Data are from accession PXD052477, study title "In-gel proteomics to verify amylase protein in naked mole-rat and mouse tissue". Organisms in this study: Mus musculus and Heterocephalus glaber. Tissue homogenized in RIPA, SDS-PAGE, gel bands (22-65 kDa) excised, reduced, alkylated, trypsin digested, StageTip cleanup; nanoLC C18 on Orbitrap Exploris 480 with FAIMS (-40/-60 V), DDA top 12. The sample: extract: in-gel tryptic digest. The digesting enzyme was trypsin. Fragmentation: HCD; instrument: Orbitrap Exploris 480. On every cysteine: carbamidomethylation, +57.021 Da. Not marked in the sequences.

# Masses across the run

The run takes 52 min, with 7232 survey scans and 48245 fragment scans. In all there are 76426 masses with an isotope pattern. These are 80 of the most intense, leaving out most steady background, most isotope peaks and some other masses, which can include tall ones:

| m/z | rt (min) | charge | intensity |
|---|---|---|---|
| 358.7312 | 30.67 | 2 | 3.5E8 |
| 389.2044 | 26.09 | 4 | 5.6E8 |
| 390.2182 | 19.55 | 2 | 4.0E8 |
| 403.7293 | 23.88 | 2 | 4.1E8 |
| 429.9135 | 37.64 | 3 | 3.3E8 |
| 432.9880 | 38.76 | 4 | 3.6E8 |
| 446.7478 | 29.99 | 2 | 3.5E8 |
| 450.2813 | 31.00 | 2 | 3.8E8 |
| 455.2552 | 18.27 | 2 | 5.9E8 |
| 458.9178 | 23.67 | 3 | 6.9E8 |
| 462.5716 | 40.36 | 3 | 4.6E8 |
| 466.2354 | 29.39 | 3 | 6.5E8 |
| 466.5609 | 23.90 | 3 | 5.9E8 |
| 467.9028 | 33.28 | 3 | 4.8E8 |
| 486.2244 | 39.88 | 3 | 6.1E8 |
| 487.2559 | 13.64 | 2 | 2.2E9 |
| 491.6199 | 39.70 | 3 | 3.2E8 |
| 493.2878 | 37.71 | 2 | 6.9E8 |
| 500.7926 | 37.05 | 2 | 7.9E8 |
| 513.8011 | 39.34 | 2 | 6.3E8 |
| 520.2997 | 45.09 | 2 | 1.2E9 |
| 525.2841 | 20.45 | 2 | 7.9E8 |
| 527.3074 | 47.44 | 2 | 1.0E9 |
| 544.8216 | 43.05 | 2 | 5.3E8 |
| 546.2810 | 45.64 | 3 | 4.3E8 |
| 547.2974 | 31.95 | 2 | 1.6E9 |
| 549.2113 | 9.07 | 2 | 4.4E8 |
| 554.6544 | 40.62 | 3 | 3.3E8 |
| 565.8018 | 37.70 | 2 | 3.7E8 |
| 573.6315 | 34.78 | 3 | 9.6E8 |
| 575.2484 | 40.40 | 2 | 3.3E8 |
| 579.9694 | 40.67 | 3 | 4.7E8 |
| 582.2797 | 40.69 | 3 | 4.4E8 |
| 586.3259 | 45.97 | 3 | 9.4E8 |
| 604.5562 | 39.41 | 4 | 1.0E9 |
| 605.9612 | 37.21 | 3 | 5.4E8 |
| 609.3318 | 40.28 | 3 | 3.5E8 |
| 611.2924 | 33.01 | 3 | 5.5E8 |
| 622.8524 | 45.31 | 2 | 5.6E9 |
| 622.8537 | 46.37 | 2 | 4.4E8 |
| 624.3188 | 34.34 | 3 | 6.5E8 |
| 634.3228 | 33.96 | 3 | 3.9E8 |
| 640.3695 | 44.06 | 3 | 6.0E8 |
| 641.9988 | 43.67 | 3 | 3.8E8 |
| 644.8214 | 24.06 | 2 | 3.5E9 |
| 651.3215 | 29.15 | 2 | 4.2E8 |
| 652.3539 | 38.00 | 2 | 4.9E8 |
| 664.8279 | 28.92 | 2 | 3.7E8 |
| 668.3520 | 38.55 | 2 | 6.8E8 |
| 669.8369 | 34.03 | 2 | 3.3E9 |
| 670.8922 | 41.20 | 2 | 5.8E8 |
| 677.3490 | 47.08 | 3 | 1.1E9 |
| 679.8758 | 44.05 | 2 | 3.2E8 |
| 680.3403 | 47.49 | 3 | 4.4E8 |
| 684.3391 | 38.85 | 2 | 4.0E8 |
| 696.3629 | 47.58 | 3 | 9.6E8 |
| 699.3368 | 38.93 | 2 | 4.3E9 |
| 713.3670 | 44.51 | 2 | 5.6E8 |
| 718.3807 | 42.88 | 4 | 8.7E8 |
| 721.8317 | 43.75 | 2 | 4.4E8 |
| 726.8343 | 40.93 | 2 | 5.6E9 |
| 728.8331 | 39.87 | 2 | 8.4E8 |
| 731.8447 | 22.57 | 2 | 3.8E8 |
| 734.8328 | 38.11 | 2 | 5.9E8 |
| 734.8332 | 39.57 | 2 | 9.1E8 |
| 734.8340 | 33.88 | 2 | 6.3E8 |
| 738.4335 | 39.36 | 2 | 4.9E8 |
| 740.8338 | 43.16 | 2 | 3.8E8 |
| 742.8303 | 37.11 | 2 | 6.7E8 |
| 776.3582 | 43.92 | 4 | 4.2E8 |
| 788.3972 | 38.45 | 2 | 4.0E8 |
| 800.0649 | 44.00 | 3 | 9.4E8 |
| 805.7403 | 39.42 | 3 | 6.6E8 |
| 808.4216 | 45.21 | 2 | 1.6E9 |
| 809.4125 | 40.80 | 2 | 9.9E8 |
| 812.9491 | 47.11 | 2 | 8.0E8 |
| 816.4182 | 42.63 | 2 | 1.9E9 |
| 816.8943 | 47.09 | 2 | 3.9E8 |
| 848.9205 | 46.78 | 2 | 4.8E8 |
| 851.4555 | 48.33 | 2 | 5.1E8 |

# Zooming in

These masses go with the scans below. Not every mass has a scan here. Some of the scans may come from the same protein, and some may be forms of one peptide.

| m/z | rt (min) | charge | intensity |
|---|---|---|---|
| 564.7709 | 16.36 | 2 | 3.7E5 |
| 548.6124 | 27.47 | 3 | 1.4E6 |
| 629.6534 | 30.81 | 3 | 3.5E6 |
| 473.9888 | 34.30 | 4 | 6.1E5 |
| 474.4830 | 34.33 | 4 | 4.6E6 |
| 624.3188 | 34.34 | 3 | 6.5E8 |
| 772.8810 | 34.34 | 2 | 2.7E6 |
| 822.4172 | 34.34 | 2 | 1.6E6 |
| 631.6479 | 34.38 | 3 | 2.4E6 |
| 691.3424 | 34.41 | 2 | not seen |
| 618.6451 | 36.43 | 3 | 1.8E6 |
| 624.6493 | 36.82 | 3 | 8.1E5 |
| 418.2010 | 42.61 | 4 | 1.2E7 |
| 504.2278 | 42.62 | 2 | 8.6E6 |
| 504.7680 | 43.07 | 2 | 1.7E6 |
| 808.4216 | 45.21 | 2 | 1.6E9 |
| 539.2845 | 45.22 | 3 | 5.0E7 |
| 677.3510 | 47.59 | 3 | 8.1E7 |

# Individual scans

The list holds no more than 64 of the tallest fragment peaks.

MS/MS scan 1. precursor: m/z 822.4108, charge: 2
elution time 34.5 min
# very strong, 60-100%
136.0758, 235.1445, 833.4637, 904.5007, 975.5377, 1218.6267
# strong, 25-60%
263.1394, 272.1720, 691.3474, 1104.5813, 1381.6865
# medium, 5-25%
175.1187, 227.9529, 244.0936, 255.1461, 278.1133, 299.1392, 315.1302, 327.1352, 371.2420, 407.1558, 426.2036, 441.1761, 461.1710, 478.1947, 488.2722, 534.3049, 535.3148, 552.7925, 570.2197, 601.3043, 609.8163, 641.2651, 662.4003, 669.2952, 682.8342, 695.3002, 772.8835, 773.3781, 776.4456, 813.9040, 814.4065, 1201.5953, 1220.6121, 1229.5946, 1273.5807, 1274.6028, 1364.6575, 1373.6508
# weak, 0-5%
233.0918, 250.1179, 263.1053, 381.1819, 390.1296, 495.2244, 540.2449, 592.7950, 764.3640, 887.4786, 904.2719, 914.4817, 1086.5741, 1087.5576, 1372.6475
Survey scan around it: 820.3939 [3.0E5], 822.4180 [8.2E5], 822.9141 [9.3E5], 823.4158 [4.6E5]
What each peak is: {"y1": 175.1187, "y2": 272.1720, "y3": 371.2420, "y4": 534.3049, "y5": 662.4003, "y6": 776.4456, "y7": 833.4637, "y8": 904.5007, "y9": 975.5377, "y9^2": 488.2722, "y10": 1104.5813, "y10^2": 552.7925, "y11": 1218.6267, "y11^2": 609.8163, "y12": 1381.6865, "y12^2": 691.3474, "y13^2": 772.8835, "b2": 263.1394, "b3": 426.2036, "b4": 540.2449, "b5": 669.2952, "b11": 1273.5807, "b12": 1372.6475, "y2-NH3": 255.1461, "y8-NH3": 887.4786, "y10-H2O": 1086.5741, "y10-NH3": 1087.5576, "y11-NH3": 1201.5953, "y11-NH3^2": 601.3043, "y12-NH3": 1364.6575, "y12-NH3^2": 682.8342, "y13-NH3^2": 764.3640, "a2": 235.1445, "precursor-NH3^2": 813.9040, "internal NE": 244.0936, "internal YN-CO": 250.1179, "internal YN": 278.1133, "internal YY-CO": 299.1392, "internal NEA": 315.1302, "internal YY": 327.1352, "internal YNE": 407.1558, "internal YYN": 441.1761, "internal YNEA": 478.1947, "internal YYNE": 570.2197, "imm(Y)": 136.0758, "y13^2 isotope": 773.3781, "precursor-NH3^2 isotope": 814.4065, "b12 isotope": 1373.6508}
Peptide: VYYNEAAGNKYVPR (high, 99%)
From: Tubulin beta-2A chain (Tubb2a, Q7TMM9, Mus musculus)

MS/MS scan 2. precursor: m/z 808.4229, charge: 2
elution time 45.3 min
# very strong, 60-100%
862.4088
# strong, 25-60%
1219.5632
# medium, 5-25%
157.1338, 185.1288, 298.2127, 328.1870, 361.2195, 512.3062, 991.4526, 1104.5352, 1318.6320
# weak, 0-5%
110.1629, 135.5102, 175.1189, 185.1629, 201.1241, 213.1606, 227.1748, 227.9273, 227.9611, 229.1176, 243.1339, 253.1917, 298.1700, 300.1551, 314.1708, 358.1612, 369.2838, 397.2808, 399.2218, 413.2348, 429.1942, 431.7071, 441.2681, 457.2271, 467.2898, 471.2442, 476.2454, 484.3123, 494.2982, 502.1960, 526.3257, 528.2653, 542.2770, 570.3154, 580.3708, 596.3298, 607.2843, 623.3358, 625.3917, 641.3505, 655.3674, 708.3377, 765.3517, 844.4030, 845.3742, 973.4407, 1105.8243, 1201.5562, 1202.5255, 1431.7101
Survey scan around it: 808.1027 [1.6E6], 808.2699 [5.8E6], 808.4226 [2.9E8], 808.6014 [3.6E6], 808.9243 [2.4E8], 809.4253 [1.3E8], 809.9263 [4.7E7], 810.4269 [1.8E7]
What each peak is: {"y1": 175.1189, "y3": 361.2195, "y4": 476.2454, "y5": 607.2843, "y6": 708.3377, "y7": 765.3517, "y8": 862.4088, "y8^2": 431.7071, "y9": 991.4526, "y10": 1104.5352, "y11": 1219.5632, "y12": 1318.6320, "y13": 1431.7101, "b2": 185.1288, "b3": 298.2127, "b4": 397.2808, "b5": 512.3062, "b6": 625.3917, "y8-H2O": 844.4030, "y8-NH3": 845.3742, "y9-H2O": 973.4407, "y11-H2O": 1201.5562, "y11-NH3": 1202.5255, "b5-H2O": 494.2982, "a2": 157.1338, "a4": 369.2838, "a5": 484.3123, "internal LV-CO": 185.1629, "internal DL-CO": 201.1241, "internal LV": 213.1606, "internal IL": 227.1748, "internal DL": 229.1176, "internal LE": 243.1339, "internal LVD": 328.1870, "internal DLE": 358.1612, "internal ILVD": 441.2681, "internal VDLE": 457.2271, "internal PGTMD": 502.1960}
Peptide: AILVDLEPGTMDSVR (high, 99%)
From: Tubulin beta-2A chain (Tubb2a, Q7TMM9, Mus musculus) (or a close relative)

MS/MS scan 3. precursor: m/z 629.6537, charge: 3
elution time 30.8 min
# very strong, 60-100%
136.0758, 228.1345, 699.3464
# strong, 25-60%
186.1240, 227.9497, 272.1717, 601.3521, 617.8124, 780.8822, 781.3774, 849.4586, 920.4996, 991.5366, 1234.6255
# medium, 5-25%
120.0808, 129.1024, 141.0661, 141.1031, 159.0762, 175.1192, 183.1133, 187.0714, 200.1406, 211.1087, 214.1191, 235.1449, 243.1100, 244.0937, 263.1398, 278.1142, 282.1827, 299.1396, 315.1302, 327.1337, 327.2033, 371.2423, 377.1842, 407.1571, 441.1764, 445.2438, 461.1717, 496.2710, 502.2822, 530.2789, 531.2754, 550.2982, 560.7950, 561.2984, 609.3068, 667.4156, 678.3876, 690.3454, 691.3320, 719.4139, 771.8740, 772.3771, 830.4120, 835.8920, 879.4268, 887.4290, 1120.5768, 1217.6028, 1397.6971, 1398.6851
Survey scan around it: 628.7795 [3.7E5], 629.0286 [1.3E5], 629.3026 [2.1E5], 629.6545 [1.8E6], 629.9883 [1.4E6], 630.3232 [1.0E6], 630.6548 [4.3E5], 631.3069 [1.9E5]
What each peak is: no ion series assigned
Peptide: unassigned

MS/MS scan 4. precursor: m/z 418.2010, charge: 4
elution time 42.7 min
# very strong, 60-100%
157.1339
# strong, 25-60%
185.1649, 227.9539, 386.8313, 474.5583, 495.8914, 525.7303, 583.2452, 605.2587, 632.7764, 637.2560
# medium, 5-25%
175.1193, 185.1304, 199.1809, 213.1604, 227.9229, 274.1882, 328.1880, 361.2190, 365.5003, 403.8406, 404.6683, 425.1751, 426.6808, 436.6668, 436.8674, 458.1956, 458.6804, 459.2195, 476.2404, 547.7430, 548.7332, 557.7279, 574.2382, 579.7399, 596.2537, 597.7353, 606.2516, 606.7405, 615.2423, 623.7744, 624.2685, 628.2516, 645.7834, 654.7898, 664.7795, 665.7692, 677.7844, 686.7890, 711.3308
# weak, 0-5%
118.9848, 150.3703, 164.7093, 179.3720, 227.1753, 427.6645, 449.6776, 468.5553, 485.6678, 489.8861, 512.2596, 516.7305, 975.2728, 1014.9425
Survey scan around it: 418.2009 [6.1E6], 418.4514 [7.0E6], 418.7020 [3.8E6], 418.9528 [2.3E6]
Relative to scan 2, this peptide measures about 53.94 Da heavier. Recurring here: that scan's b2, y1 and y3. Moved by the same mass, divided by the ion's charge: scan 2's y8^2 to 458.6804.
What each peak is: {"y1": 175.1193, "y2": 274.1882, "y3": 361.2190, "y8^2": 458.6804, "y10^2": 579.7399, "y11^2": 637.2560, "y12^2": 686.7890, "b2": 185.1304, "y8-CH4SO^2": 426.6808, "y8-H2O^2": 449.6776, "y10-CH4SO^2": 547.7430, "y11-CH4SO^2": 605.2587, "y11-H2O^2": 628.2516, "y12-CH4SO^2": 654.7898, "y12-H2O^2": 677.7844, "a2": 157.1339, "internal LVD": 328.1880}
Peptide: AILVDLEPGTM[+15.9949]DSVR with a calcium ion in place of two protons (+37.947 Da); the site is not settled (medium, 80%); AILVDLEP[+15.9949]GTMDSVR plus a calcium ion in place of two protons (+37.947 Da), site not determined (very low, 10%)
The doubt is over which residue is modified.
From: Tubulin beta-2A chain (Tubb2a, Q7TMM9, Mus musculus) (or a close relative)

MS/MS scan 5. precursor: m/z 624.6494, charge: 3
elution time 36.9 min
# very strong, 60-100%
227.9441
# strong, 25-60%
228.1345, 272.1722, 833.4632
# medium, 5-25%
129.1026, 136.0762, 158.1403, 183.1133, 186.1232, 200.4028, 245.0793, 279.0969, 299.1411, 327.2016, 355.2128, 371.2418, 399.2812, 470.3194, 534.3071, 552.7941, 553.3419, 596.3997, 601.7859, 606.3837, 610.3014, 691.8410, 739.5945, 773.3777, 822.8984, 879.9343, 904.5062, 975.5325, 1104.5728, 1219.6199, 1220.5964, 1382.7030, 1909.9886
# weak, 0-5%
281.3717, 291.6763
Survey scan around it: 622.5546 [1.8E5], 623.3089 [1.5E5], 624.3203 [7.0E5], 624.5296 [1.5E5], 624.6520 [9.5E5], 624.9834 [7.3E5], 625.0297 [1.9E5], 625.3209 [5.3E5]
Relative to scan 1, the neutral mass is about 228.12 Da heavier. Shared peaks include scan 1's y2, y3, y4, y7, y8, y9, y10 and y10^2.
What each peak is: {"y2": 272.1722, "y3": 371.2418, "y3^2": 186.1232, "y4": 534.3071, "y7": 833.4632, "y8": 904.5062, "y9": 975.5325, "y10": 1104.5728, "y10^2": 552.7941, "y11": 1219.6199, "y11^2": 610.3014, "y12^2": 691.8410, "y13^2": 773.3777, "y14^2": 822.8984, "y15^2": 879.9343, "b2": 228.1345, "b3": 327.2016, "y11-NH3^2": 601.7859, "internal N[+0.9840]E": 245.0793, "internal YN[+0.9840]": 279.0969, "imm(Y)": 136.0762}
Peptide: INVYYN[+0.9840]EAAGNKYVPR (high, 99%)
From: Tubulin beta-2A chain (Tubb2a, Q7TMM9, Mus musculus)

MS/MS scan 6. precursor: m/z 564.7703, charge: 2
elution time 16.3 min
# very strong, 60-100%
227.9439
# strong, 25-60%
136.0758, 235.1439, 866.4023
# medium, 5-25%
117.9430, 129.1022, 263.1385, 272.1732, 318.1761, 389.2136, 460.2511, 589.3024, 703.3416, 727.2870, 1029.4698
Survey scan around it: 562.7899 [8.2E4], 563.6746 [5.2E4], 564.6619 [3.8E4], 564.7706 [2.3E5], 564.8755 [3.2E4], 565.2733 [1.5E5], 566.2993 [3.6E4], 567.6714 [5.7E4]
Compared with scan 1, this peptide measures about 515.28 Da lighter. Recurring here: that scan's b2. Moved by the same mass: scan 1's y7 to 318.1761 (y3 here), y8 to 389.2136 (y4 here), y9 to 460.2511 (y5 here), y10 to 589.3024 (y6 here), y11 to 703.3416 (y7 here).
What each peak is: {"y3": 318.1761, "y4": 389.2136, "y5": 460.2511, "y6": 589.3024, "y7": 703.3416, "y8": 866.4023, "y9": 1029.4698, "b2": 263.1385, "y1-H2O": 129.1022, "a2": 235.1439, "imm(Y)": 136.0758}
Peptide: VYYNEAAGNK (high, 99%)
From: Tubulin beta-2A chain (Tubb2a, Q7TMM9, Mus musculus)

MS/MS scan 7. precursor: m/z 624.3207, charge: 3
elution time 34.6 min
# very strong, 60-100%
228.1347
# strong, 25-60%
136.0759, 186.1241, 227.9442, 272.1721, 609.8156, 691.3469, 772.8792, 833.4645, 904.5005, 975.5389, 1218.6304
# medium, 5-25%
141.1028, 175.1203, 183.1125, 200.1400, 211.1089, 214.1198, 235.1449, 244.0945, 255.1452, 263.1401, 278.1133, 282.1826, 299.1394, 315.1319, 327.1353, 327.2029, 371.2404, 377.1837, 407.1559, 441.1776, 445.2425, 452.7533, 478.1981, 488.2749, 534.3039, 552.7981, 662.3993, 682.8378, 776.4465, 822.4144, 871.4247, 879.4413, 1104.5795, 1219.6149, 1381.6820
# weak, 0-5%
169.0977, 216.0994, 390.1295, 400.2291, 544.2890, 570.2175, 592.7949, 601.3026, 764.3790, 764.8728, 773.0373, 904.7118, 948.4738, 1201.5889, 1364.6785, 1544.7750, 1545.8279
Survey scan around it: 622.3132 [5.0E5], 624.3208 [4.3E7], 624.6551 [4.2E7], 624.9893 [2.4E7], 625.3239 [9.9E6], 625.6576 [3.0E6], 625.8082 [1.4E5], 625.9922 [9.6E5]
Compared with scan 5, this peptide measures about 0.99 Da lighter. Recurring here: scan 5's y3, y3^2, y4, y7, y8, y9, y10 and y10^2. Shifted by that mass, divided by the ion's charge: scan 5's y11 to 1218.6304, y11^2 to 609.8156, y12^2 to 691.3469, y13^2 to 772.8792, y14^2 to 822.4144.
What each peak is: {"y1": 175.1203, "y2": 272.1721, "y3": 371.2404, "y3^2": 186.1241, "y4": 534.3039, "y5": 662.3993, "y6": 776.4465, "y7": 833.4645, "y8": 904.5005, "y8^2": 452.7533, "y9": 975.5389, "y9^2": 488.2749, "y10": 1104.5795, "y10^2": 552.7981, "y11": 1218.6304, "y11^2": 609.8156, "y12": 1381.6820, "y12^2": 691.3469, "y13^2": 772.8792, "y14^2": 822.4144, "y15^2": 879.4413, "b2": 228.1347, "b3": 327.2029, "y2-NH3": 255.1452, "y11-NH3": 1201.5889, "y11-NH3^2": 601.3026, "y12-NH3^2": 682.8378, "b2-NH3": 211.1089, "a2": 200.1400, "internal NV": 214.1198, "internal NE-CO": 216.0994, "internal VY-CO": 235.1449, "internal NE": 244.0945, "internal VY": 263.1401, "internal YN": 278.1133, "internal YY-CO": 299.1394, "internal NEA": 315.1319, "internal YY": 327.1353, "internal NVY": 377.1837, "internal YNE": 407.1559, "internal YYN": 441.1776, "internal YYNE": 570.2175, "imm(Y)": 136.0759}
Peptide: INVYYNEAAGNKYVPR (high, 99%)
From: Tubulin beta-2A chain (Tubb2a, Q7TMM9, Mus musculus)

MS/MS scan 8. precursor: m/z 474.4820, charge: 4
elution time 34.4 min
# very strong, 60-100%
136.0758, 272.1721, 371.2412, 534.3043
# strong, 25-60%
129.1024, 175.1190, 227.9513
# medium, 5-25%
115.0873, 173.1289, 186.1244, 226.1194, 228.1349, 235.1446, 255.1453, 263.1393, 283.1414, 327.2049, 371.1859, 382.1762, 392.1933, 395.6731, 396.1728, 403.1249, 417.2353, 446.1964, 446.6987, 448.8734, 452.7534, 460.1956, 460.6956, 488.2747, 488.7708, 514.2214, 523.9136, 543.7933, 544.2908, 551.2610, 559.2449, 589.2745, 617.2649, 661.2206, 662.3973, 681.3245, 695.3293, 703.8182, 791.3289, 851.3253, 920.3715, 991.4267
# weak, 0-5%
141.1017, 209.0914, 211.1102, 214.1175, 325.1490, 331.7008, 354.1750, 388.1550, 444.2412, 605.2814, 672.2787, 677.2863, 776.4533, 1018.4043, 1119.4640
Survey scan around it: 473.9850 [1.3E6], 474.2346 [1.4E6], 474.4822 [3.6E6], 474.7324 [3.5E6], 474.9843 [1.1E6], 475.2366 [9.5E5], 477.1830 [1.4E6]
What each peak is: no ion series assigned
Peptide: unknown

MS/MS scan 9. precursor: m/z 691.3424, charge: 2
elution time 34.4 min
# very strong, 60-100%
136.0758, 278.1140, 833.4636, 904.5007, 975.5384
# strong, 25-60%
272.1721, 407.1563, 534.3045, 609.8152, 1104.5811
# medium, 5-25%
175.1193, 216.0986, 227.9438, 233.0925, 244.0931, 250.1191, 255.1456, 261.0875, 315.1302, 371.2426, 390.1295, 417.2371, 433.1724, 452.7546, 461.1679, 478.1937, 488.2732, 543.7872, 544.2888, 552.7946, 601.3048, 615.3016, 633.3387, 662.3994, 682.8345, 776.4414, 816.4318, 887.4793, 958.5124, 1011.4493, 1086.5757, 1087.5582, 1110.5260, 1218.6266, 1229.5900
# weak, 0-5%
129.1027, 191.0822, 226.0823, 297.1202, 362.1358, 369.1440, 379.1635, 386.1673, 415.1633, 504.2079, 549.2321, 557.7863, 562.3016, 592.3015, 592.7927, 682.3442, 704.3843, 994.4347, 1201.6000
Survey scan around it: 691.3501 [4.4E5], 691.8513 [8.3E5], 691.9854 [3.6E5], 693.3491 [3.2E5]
Against scan 1, the neutral mass is about 262.14 Da lighter. The peaks in common include scan 1's y7, y8, y9, y9^2, y10, y10^2, y11 and y11^2. Moved by the same mass: that scan's b4 to 278.1140 (b2 here), b5 to 407.1563 (b3 here), b11 to 1011.4493 (b9 here), b12 to 1110.5260 (b10 here).
What each peak is: {"y1": 175.1193, "y2": 272.1721, "y3": 371.2426, "y4": 534.3045, "y5": 662.3994, "y6": 776.4414, "y7": 833.4636, "y7^2": 417.2371, "y8": 904.5007, "y8^2": 452.7546, "y9": 975.5384, "y9^2": 488.2732, "y10": 1104.5811, "y10^2": 552.7946, "y11": 1218.6266, "y11^2": 609.8152, "b2": 278.1140, "b3": 407.1563, "b4": 478.1937, "b5": 549.2321, "b9": 1011.4493, "b10": 1110.5260, "y2-NH3": 255.1456, "y7-NH3": 816.4318, "y8-NH3": 887.4793, "y9-NH3": 958.5124, "y10-H2O": 1086.5757, "y10-NH3": 1087.5582, "y10-H2O^2": 543.7872, "y11-NH3": 1201.6000, "y11-NH3^2": 601.3048, "b2-NH3": 261.0875, "b3-NH3": 390.1295, "b4-NH3": 461.1679, "b9-NH3": 994.4347, "a2": 250.1191, "a3": 379.1635, "precursor-H2O^2": 682.3442, "precursor-NH3^2": 682.8345, "internal NE-CO": 216.0986, "internal NE-H2O": 226.0823, "internal NE": 244.0931, "internal NEA-H2O": 297.1202, "internal NEA": 315.1302, "internal NEAA": 386.1673, "imm(Y)": 136.0758, "y10-H2O^2 isotope": 544.2888}
Peptide: YNEAAGNKYVPR (fairly high, 90%)
From: Tubulin beta-2A chain (Tubb2a, Q7TMM9, Mus musculus)

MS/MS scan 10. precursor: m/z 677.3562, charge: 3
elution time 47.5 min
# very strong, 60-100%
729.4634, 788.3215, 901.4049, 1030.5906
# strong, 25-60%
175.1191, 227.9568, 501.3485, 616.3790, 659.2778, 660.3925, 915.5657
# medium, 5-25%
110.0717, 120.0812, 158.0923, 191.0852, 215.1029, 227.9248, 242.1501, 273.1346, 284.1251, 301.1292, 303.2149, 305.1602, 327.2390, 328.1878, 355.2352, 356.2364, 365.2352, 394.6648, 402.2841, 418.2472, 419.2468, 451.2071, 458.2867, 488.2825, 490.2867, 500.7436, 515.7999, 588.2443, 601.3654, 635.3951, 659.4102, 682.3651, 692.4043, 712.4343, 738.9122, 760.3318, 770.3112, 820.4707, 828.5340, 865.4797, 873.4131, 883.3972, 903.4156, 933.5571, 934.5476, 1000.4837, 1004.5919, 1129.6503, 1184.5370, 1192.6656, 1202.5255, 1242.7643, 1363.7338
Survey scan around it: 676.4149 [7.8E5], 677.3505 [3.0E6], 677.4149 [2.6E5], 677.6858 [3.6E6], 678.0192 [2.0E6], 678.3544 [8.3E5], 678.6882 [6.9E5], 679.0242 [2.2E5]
What each peak is: {"y2": 303.2149, "y3": 402.2841, "y4": 501.3485, "y5": 616.3790, "y6": 729.4634, "y6^2": 365.2352, "y7": 828.5340, "y8": 915.5657, "y8^2": 458.2867, "y9": 1030.5906, "y9^2": 515.7999, "y10": 1129.6503, "y16^2": 865.4797, "b2": 301.1292, "b5": 588.2443, "b6": 659.2778, "b7": 788.3215, "b7^2": 394.6648, "b8": 901.4049, "b8^2": 451.2071, "b9": 1000.4837, "b9^2": 500.7436, "b11": 1202.5255, "y6-NH3": 712.4343, "b7-H2O": 770.3112, "b8-H2O": 883.3972, "b11-H2O": 1184.5370, "a2": 273.1346, "a7": 760.3318, "a8": 873.4131, "internal VD": 215.1029, "internal LVD": 328.1878, "imm(H)": 110.0717}
Peptide: HYTEGAELVDSVLDVVRK (high, 99%)
From: Tubulin beta-2A chain (Tubb2a, Q7TMM9, Mus musculus) (or a close relative)

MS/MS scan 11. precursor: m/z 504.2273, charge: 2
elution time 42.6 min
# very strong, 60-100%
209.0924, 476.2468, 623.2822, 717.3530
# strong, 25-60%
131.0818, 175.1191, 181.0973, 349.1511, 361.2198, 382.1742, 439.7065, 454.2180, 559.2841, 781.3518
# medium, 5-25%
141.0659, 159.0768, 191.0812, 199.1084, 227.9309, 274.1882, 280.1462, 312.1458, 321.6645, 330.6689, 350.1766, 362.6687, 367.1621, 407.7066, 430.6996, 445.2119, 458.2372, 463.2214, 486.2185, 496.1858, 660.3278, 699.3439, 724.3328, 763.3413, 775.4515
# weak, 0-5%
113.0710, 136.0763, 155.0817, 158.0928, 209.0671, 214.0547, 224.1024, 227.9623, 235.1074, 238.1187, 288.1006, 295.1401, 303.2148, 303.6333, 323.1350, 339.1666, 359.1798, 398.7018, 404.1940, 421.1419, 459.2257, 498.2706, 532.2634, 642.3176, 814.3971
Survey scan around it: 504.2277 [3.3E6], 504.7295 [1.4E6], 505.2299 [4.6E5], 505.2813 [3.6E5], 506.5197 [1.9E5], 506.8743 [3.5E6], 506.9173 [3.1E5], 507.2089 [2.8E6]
Compared with scan 2, the neutral mass is about 608.39 Da lighter. Recurring here: scan 2's y1, y3 and y4.
What each peak is: {"y1": 175.1191, "y2": 274.1882, "y3": 361.2198, "y4": 476.2468, "y5": 623.2822, "y5^2": 312.1458, "y6": 724.3328, "y6^2": 362.6687, "y7": 781.3518, "y8^2": 439.7065, "y1-NH3": 158.0928, "y4-H2O": 458.2372, "y5-CH4SO": 559.2841, "y5-CH4SO^2": 280.1462, "y5-NH3^2": 303.6333, "y6-CH4SO": 660.3278, "y6-CH4SO^2": 330.6689, "y7-CH4SO": 717.3530, "y7-H2O": 763.3413, "y7-H2O^2": 382.1742, "y8-CH4SO^2": 407.7066, "y8-H2O^2": 430.6996, "b2-H2O": 209.0924, "b4-H2O": 367.1621, "a2": 199.1084, "internal GT-CO": 131.0818, "internal GT-H2O": 141.0659, "internal PG": 155.0817, "internal GT": 159.0768, "internal GTM[+15.9949]D": 421.1419}
Peptide: EPGTM[+15.9949]DSVR (high, 99%)
From: Tubulin beta-2A chain (Tubb2a, Q7TMM9, Mus musculus) (or a close relative)

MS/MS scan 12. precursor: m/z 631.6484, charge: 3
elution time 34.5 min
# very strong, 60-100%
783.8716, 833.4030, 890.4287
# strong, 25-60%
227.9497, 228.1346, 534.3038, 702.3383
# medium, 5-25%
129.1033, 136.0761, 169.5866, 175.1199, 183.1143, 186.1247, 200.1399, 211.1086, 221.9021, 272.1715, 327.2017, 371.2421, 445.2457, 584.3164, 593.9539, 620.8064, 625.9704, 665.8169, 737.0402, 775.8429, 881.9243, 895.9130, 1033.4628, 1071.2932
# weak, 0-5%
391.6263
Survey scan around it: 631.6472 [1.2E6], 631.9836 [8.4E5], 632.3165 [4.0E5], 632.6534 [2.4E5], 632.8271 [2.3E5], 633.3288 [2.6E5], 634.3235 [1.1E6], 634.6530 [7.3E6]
Compared with scan 7, the neutral mass is about 21.98 Da heavier. Recurring here: that scan's b2, b3, y1, y2, y3, y3^2 and y4. Moved by the same mass, divided by the ion's charge: scan 7's y11^2 to 620.8064, y12^2 to 702.3383, y13^2 to 783.8716, y14^2 to 833.4030, y15^2 to 890.4287.
What each peak is: {"y1": 175.1199, "y2": 272.1715, "y3": 371.2421, "y3^2": 186.1247, "y4": 534.3038, "y11^2": 620.8064, "y12^2": 702.3383, "y13^2": 783.8716, "y14^2": 833.4030, "y15^2": 890.4287, "y15^3": 593.9539, "b2": 228.1346, "b3": 327.2017, "y15-NH3^2": 881.9243, "b2-NH3": 211.1086, "a2": 200.1399, "precursor-NH3^3": 625.9704, "imm(Y)": 136.0761}
Peptide: INVYYNEAAGNKYVPR and a sodium ion in place of a proton (+21.982 Da), position not fixed by the fragments (fairly high, 90%)
From: Tubulin beta-2A chain (Tubb2a, Q7TMM9, Mus musculus)

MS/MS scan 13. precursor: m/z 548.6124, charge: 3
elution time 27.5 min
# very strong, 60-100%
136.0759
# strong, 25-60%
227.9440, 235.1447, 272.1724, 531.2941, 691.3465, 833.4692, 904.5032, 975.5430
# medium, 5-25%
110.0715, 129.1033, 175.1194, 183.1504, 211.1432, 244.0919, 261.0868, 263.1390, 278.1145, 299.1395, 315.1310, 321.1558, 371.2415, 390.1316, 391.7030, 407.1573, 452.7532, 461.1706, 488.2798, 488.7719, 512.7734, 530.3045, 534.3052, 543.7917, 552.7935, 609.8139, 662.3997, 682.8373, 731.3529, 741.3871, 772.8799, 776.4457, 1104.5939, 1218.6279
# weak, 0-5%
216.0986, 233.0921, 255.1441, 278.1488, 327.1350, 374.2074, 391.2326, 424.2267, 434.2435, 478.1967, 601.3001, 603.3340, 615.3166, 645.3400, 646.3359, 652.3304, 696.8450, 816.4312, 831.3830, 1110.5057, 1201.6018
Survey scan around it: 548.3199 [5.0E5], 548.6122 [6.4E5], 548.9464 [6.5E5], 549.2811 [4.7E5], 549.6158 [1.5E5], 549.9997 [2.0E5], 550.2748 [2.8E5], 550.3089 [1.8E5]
Same neutral mass as scan 1, at another charge, but 7 min earlier. Recurring here: scan 1's y9, y9^2, y10, y10^2, y11, y11^2, y12^2 and y13^2.
What each peak is: {"y1": 175.1194, "y2": 272.1724, "y3": 371.2415, "y4": 534.3052, "y5": 662.3997, "y6": 776.4457, "y7": 833.4692, "y8": 904.5032, "y8^2": 452.7532, "y9": 975.5430, "y9^2": 488.2798, "y10": 1104.5939, "y10^2": 552.7935, "y11": 1218.6279, "y11^2": 609.8139, "y12^2": 691.3465, "y13^2": 772.8799, "b2": 263.1390, "b10": 1110.5057, "y2-NH3": 255.1441, "y7-NH3": 816.4312, "y10-H2O^2": 543.7917, "y11-NH3": 1201.6018, "y11-NH3^2": 601.3001, "y12-NH3^2": 682.8373, "a2": 235.1447, "internal NE-CO": 216.0986, "internal NE": 244.0919, "internal YN": 278.1145, "internal YY-CO": 299.1395, "internal NEA": 315.1310, "internal YY": 327.1350, "internal KYV": 391.2326, "internal YNE": 407.1573, "internal YNEA": 478.1967, "imm(Y)": 136.0759}
Peptide: VYYNEAAGNKYVPR (high, 99%)
From: Tubulin beta-2A chain (Tubb2a, Q7TMM9, Mus musculus)

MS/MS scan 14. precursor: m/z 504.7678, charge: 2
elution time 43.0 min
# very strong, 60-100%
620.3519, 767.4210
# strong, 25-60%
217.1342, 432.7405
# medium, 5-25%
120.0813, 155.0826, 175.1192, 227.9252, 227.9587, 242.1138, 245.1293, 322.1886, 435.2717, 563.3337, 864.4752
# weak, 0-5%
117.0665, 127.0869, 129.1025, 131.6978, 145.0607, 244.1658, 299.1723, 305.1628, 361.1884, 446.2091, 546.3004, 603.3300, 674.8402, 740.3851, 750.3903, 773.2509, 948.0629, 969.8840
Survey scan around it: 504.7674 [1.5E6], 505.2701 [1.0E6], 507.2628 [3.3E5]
What each peak is: {"y1": 175.1192, "y2": 322.1886, "y3": 435.2717, "y4": 563.3337, "y5": 620.3519, "y6": 767.4210, "y7": 864.4752, "y7^2": 432.7405, "b2": 145.0607, "b3": 242.1138, "b5": 446.2091, "y2-NH3": 305.1628, "y4-NH3": 546.3004, "y5-NH3": 603.3300, "y6-NH3": 750.3903, "a2": 117.0665, "internal GP-CO": 127.0869, "internal GP": 155.0826, "internal PF-CO": 217.1342, "internal PF": 245.1293, "internal GQI": 299.1723, "imm(F)": 120.0813}
Peptide: SGPFGQIFR (low, 50%); SGPFGQLFR (low, 50%)
These differ only by I and L, which have the same mass.
From: Tubulin beta-2A chain (Tubb2a, Q7TMM9, Mus musculus) (or a close relative)

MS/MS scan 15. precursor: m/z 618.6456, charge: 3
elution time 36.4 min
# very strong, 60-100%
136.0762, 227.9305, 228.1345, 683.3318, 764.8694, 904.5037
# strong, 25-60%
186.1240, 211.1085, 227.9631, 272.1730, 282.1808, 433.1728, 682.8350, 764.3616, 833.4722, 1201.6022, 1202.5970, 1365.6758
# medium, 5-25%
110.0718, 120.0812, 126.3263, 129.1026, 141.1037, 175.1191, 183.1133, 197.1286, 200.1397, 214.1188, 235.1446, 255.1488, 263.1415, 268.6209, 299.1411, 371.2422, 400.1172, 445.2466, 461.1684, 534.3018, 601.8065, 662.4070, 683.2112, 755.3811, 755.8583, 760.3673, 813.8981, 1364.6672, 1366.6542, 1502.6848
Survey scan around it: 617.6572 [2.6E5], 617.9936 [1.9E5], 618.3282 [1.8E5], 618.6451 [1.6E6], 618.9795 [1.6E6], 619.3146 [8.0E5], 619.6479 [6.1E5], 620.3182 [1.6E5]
Relative to scan 7, the neutral mass is about 17.03 Da lighter. Shared peaks include that scan's y1, y2, y3, y3^2, y4, y5, y7 and y8. Moved by the same mass, divided by the ion's charge: scan 7's y11 to 1201.6022, y12 to 1364.6672, y12^2 to 682.8350, y13^2 to 764.3616, y14^2 to 813.8981.
What each peak is: {"y1": 175.1191, "y2": 272.1730, "y3": 371.2422, "y3^2": 186.1240, "y4": 534.3018, "y5": 662.4070, "y7": 833.4722, "y8": 904.5037, "y11": 1201.6022, "y12": 1364.6672, "y12^2": 682.8350, "y13^2": 764.3616, "y14^2": 813.8981, "b2": 228.1345, "y2-NH3": 255.1488, "y13-NH3^2": 755.8583, "b2-NH3": 211.1085, "a2": 200.1397, "internal VP": 197.1286, "internal NV": 214.1188, "internal VY-CO": 235.1446, "internal VY": 263.1415, "internal YN[-17.0265]EA": 461.1684, "imm(Y)": 136.0762, "y12^2 isotope": 683.3318, "y13^2 isotope": 764.8694, "y11 isotope": 1202.5970, "y12 isotope": 1365.6758}
Peptide: INVYYN[-17.0265]EAAGNKYVPR (medium, 70%)
From: Tubulin beta-2A chain (Tubb2a, Q7TMM9, Mus musculus), if the peptide is right

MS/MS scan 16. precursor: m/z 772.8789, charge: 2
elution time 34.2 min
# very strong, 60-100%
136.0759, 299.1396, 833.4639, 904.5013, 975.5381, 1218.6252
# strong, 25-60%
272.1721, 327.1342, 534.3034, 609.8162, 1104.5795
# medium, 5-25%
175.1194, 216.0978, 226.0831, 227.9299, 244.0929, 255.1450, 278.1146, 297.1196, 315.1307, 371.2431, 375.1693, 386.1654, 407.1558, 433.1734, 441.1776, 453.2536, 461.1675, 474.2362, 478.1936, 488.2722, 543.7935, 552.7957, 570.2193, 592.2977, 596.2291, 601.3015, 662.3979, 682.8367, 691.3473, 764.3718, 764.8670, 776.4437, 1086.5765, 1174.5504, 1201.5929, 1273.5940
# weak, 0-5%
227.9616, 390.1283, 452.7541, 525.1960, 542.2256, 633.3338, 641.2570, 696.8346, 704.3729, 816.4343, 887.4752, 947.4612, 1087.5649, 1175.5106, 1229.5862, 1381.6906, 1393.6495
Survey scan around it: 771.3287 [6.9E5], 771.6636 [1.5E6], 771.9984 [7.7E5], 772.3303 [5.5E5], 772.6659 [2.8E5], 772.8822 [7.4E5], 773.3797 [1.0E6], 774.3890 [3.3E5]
Relative to scan 1, this peptide measures about 99.06 Da lighter. The two peak together, so the shorter may have broken off the longer in the ion source. Shared peaks include scan 1's y9, y9^2, y10, y10^2, y11, y11^2, y12 and y12^2. Moved by the same mass: scan 1's b3 to 327.1342 (b2 here), b4 to 441.1776 (b3 here), b5 to 570.2193 (b4 here), b12 to 1273.5940 (b11 here).
What each peak is: {"y1": 175.1194, "y2": 272.1721, "y3": 371.2431, "y4": 534.3034, "y5": 662.3979, "y6": 776.4437, "y7": 833.4639, "y8": 904.5013, "y8^2": 452.7541, "y9": 975.5381, "y9^2": 488.2722, "y10": 1104.5795, "y10^2": 552.7957, "y11": 1218.6252, "y11^2": 609.8162, "y12": 1381.6906, "y12^2": 691.3473, "b2": 327.1342, "b3": 441.1776, "b4": 570.2193, "b5": 641.2570, "b11": 1273.5940, "y2-NH3": 255.1450, "y7-NH3": 816.4343, "y8-NH3": 887.4752, "y10-H2O": 1086.5765, "y10-H2O^2": 543.7935, "y11-NH3": 1201.5929, "y11-NH3^2": 601.3015, "y12-NH3^2": 682.8367, "a2": 299.1396, "a4": 542.2256, "precursor-NH3^2": 764.3718, "internal NE-CO": 216.0978, "internal NE-H2O": 226.0831, "internal NE": 244.0929, "internal YN": 278.1146, "internal NEA-H2O": 297.1196, "internal NEA": 315.1307, "internal NEAA": 386.1654, "internal YNE": 407.1558, "internal YNEA": 478.1936, "imm(Y)": 136.0759, "precursor-NH3^2 isotope": 764.8670}
Peptide: YYNEAAGNKYVPR (high, 99%)
From: Tubulin beta-2A chain (Tubb2a, Q7TMM9, Mus musculus)

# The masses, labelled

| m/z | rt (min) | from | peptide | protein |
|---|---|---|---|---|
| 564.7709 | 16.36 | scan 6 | VYYNEAAGNK | Tubb2a |
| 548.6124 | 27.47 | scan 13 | VYYNEAAGNKYVPR | Tubb2a |
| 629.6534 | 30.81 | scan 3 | unassigned | - |
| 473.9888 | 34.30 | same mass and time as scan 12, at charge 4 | INVYYNEAAGNKYVPR and a sodium ion in place of a proton (+21.982 Da), position not fixed by the fragments | Tubb2a |
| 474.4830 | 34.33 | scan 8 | unassigned | - |
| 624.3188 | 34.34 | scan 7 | INVYYNEAAGNKYVPR | Tubb2a |
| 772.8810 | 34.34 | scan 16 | YYNEAAGNKYVPR | Tubb2a |
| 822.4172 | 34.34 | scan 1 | VYYNEAAGNKYVPR | Tubb2a |
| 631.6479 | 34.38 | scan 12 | INVYYNEAAGNKYVPR, carrying a sodium ion in place of a proton (+21.982 Da) at an undetermined site | Tubb2a |
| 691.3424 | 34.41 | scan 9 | YNEAAGNKYVPR | Tubb2a |
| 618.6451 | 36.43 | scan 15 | INVYYN[-17.0265]EAAGNKYVPR (uncertain) | Tubb2a, if the peptide is right |
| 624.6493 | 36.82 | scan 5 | INVYYN[+0.9840]EAAGNKYVPR | Tubb2a |
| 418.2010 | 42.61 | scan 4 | AILVDLEPGTM[+15.9949]DSVR with a calcium ion in place of two protons (+37.947 Da); the site is not settled (site uncertain) | Tubb2a (or a close relative) |
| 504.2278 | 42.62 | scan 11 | EPGTM[+15.9949]DSVR | Tubb2a (or a close relative) |
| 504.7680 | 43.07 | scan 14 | SGPFGQIFR (I or L uncertain) | Tubb2a (or a close relative) |
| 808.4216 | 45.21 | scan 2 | AILVDLEPGTMDSVR | Tubb2a (or a close relative) |
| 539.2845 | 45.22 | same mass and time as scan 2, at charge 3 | AILVDLEPGTMDSVR | Tubb2a (or a close relative) |
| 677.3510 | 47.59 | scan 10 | HYTEGAELVDSVLDVVRK | Tubb2a (or a close relative) |

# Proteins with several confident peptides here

- Scans 1, 2, 4, 5, 6, 7, 9, 10, 11, 12, 13, 14 and 16: 9 peptides of Tubulin beta-2A chain (Tubb2a, Q7TMM9, Mus musculus). These scans cover residues 47-86 and 105-122 of its 445 residues. 4 of the peptides could also come from a close relative. Scan 15 may belong here too.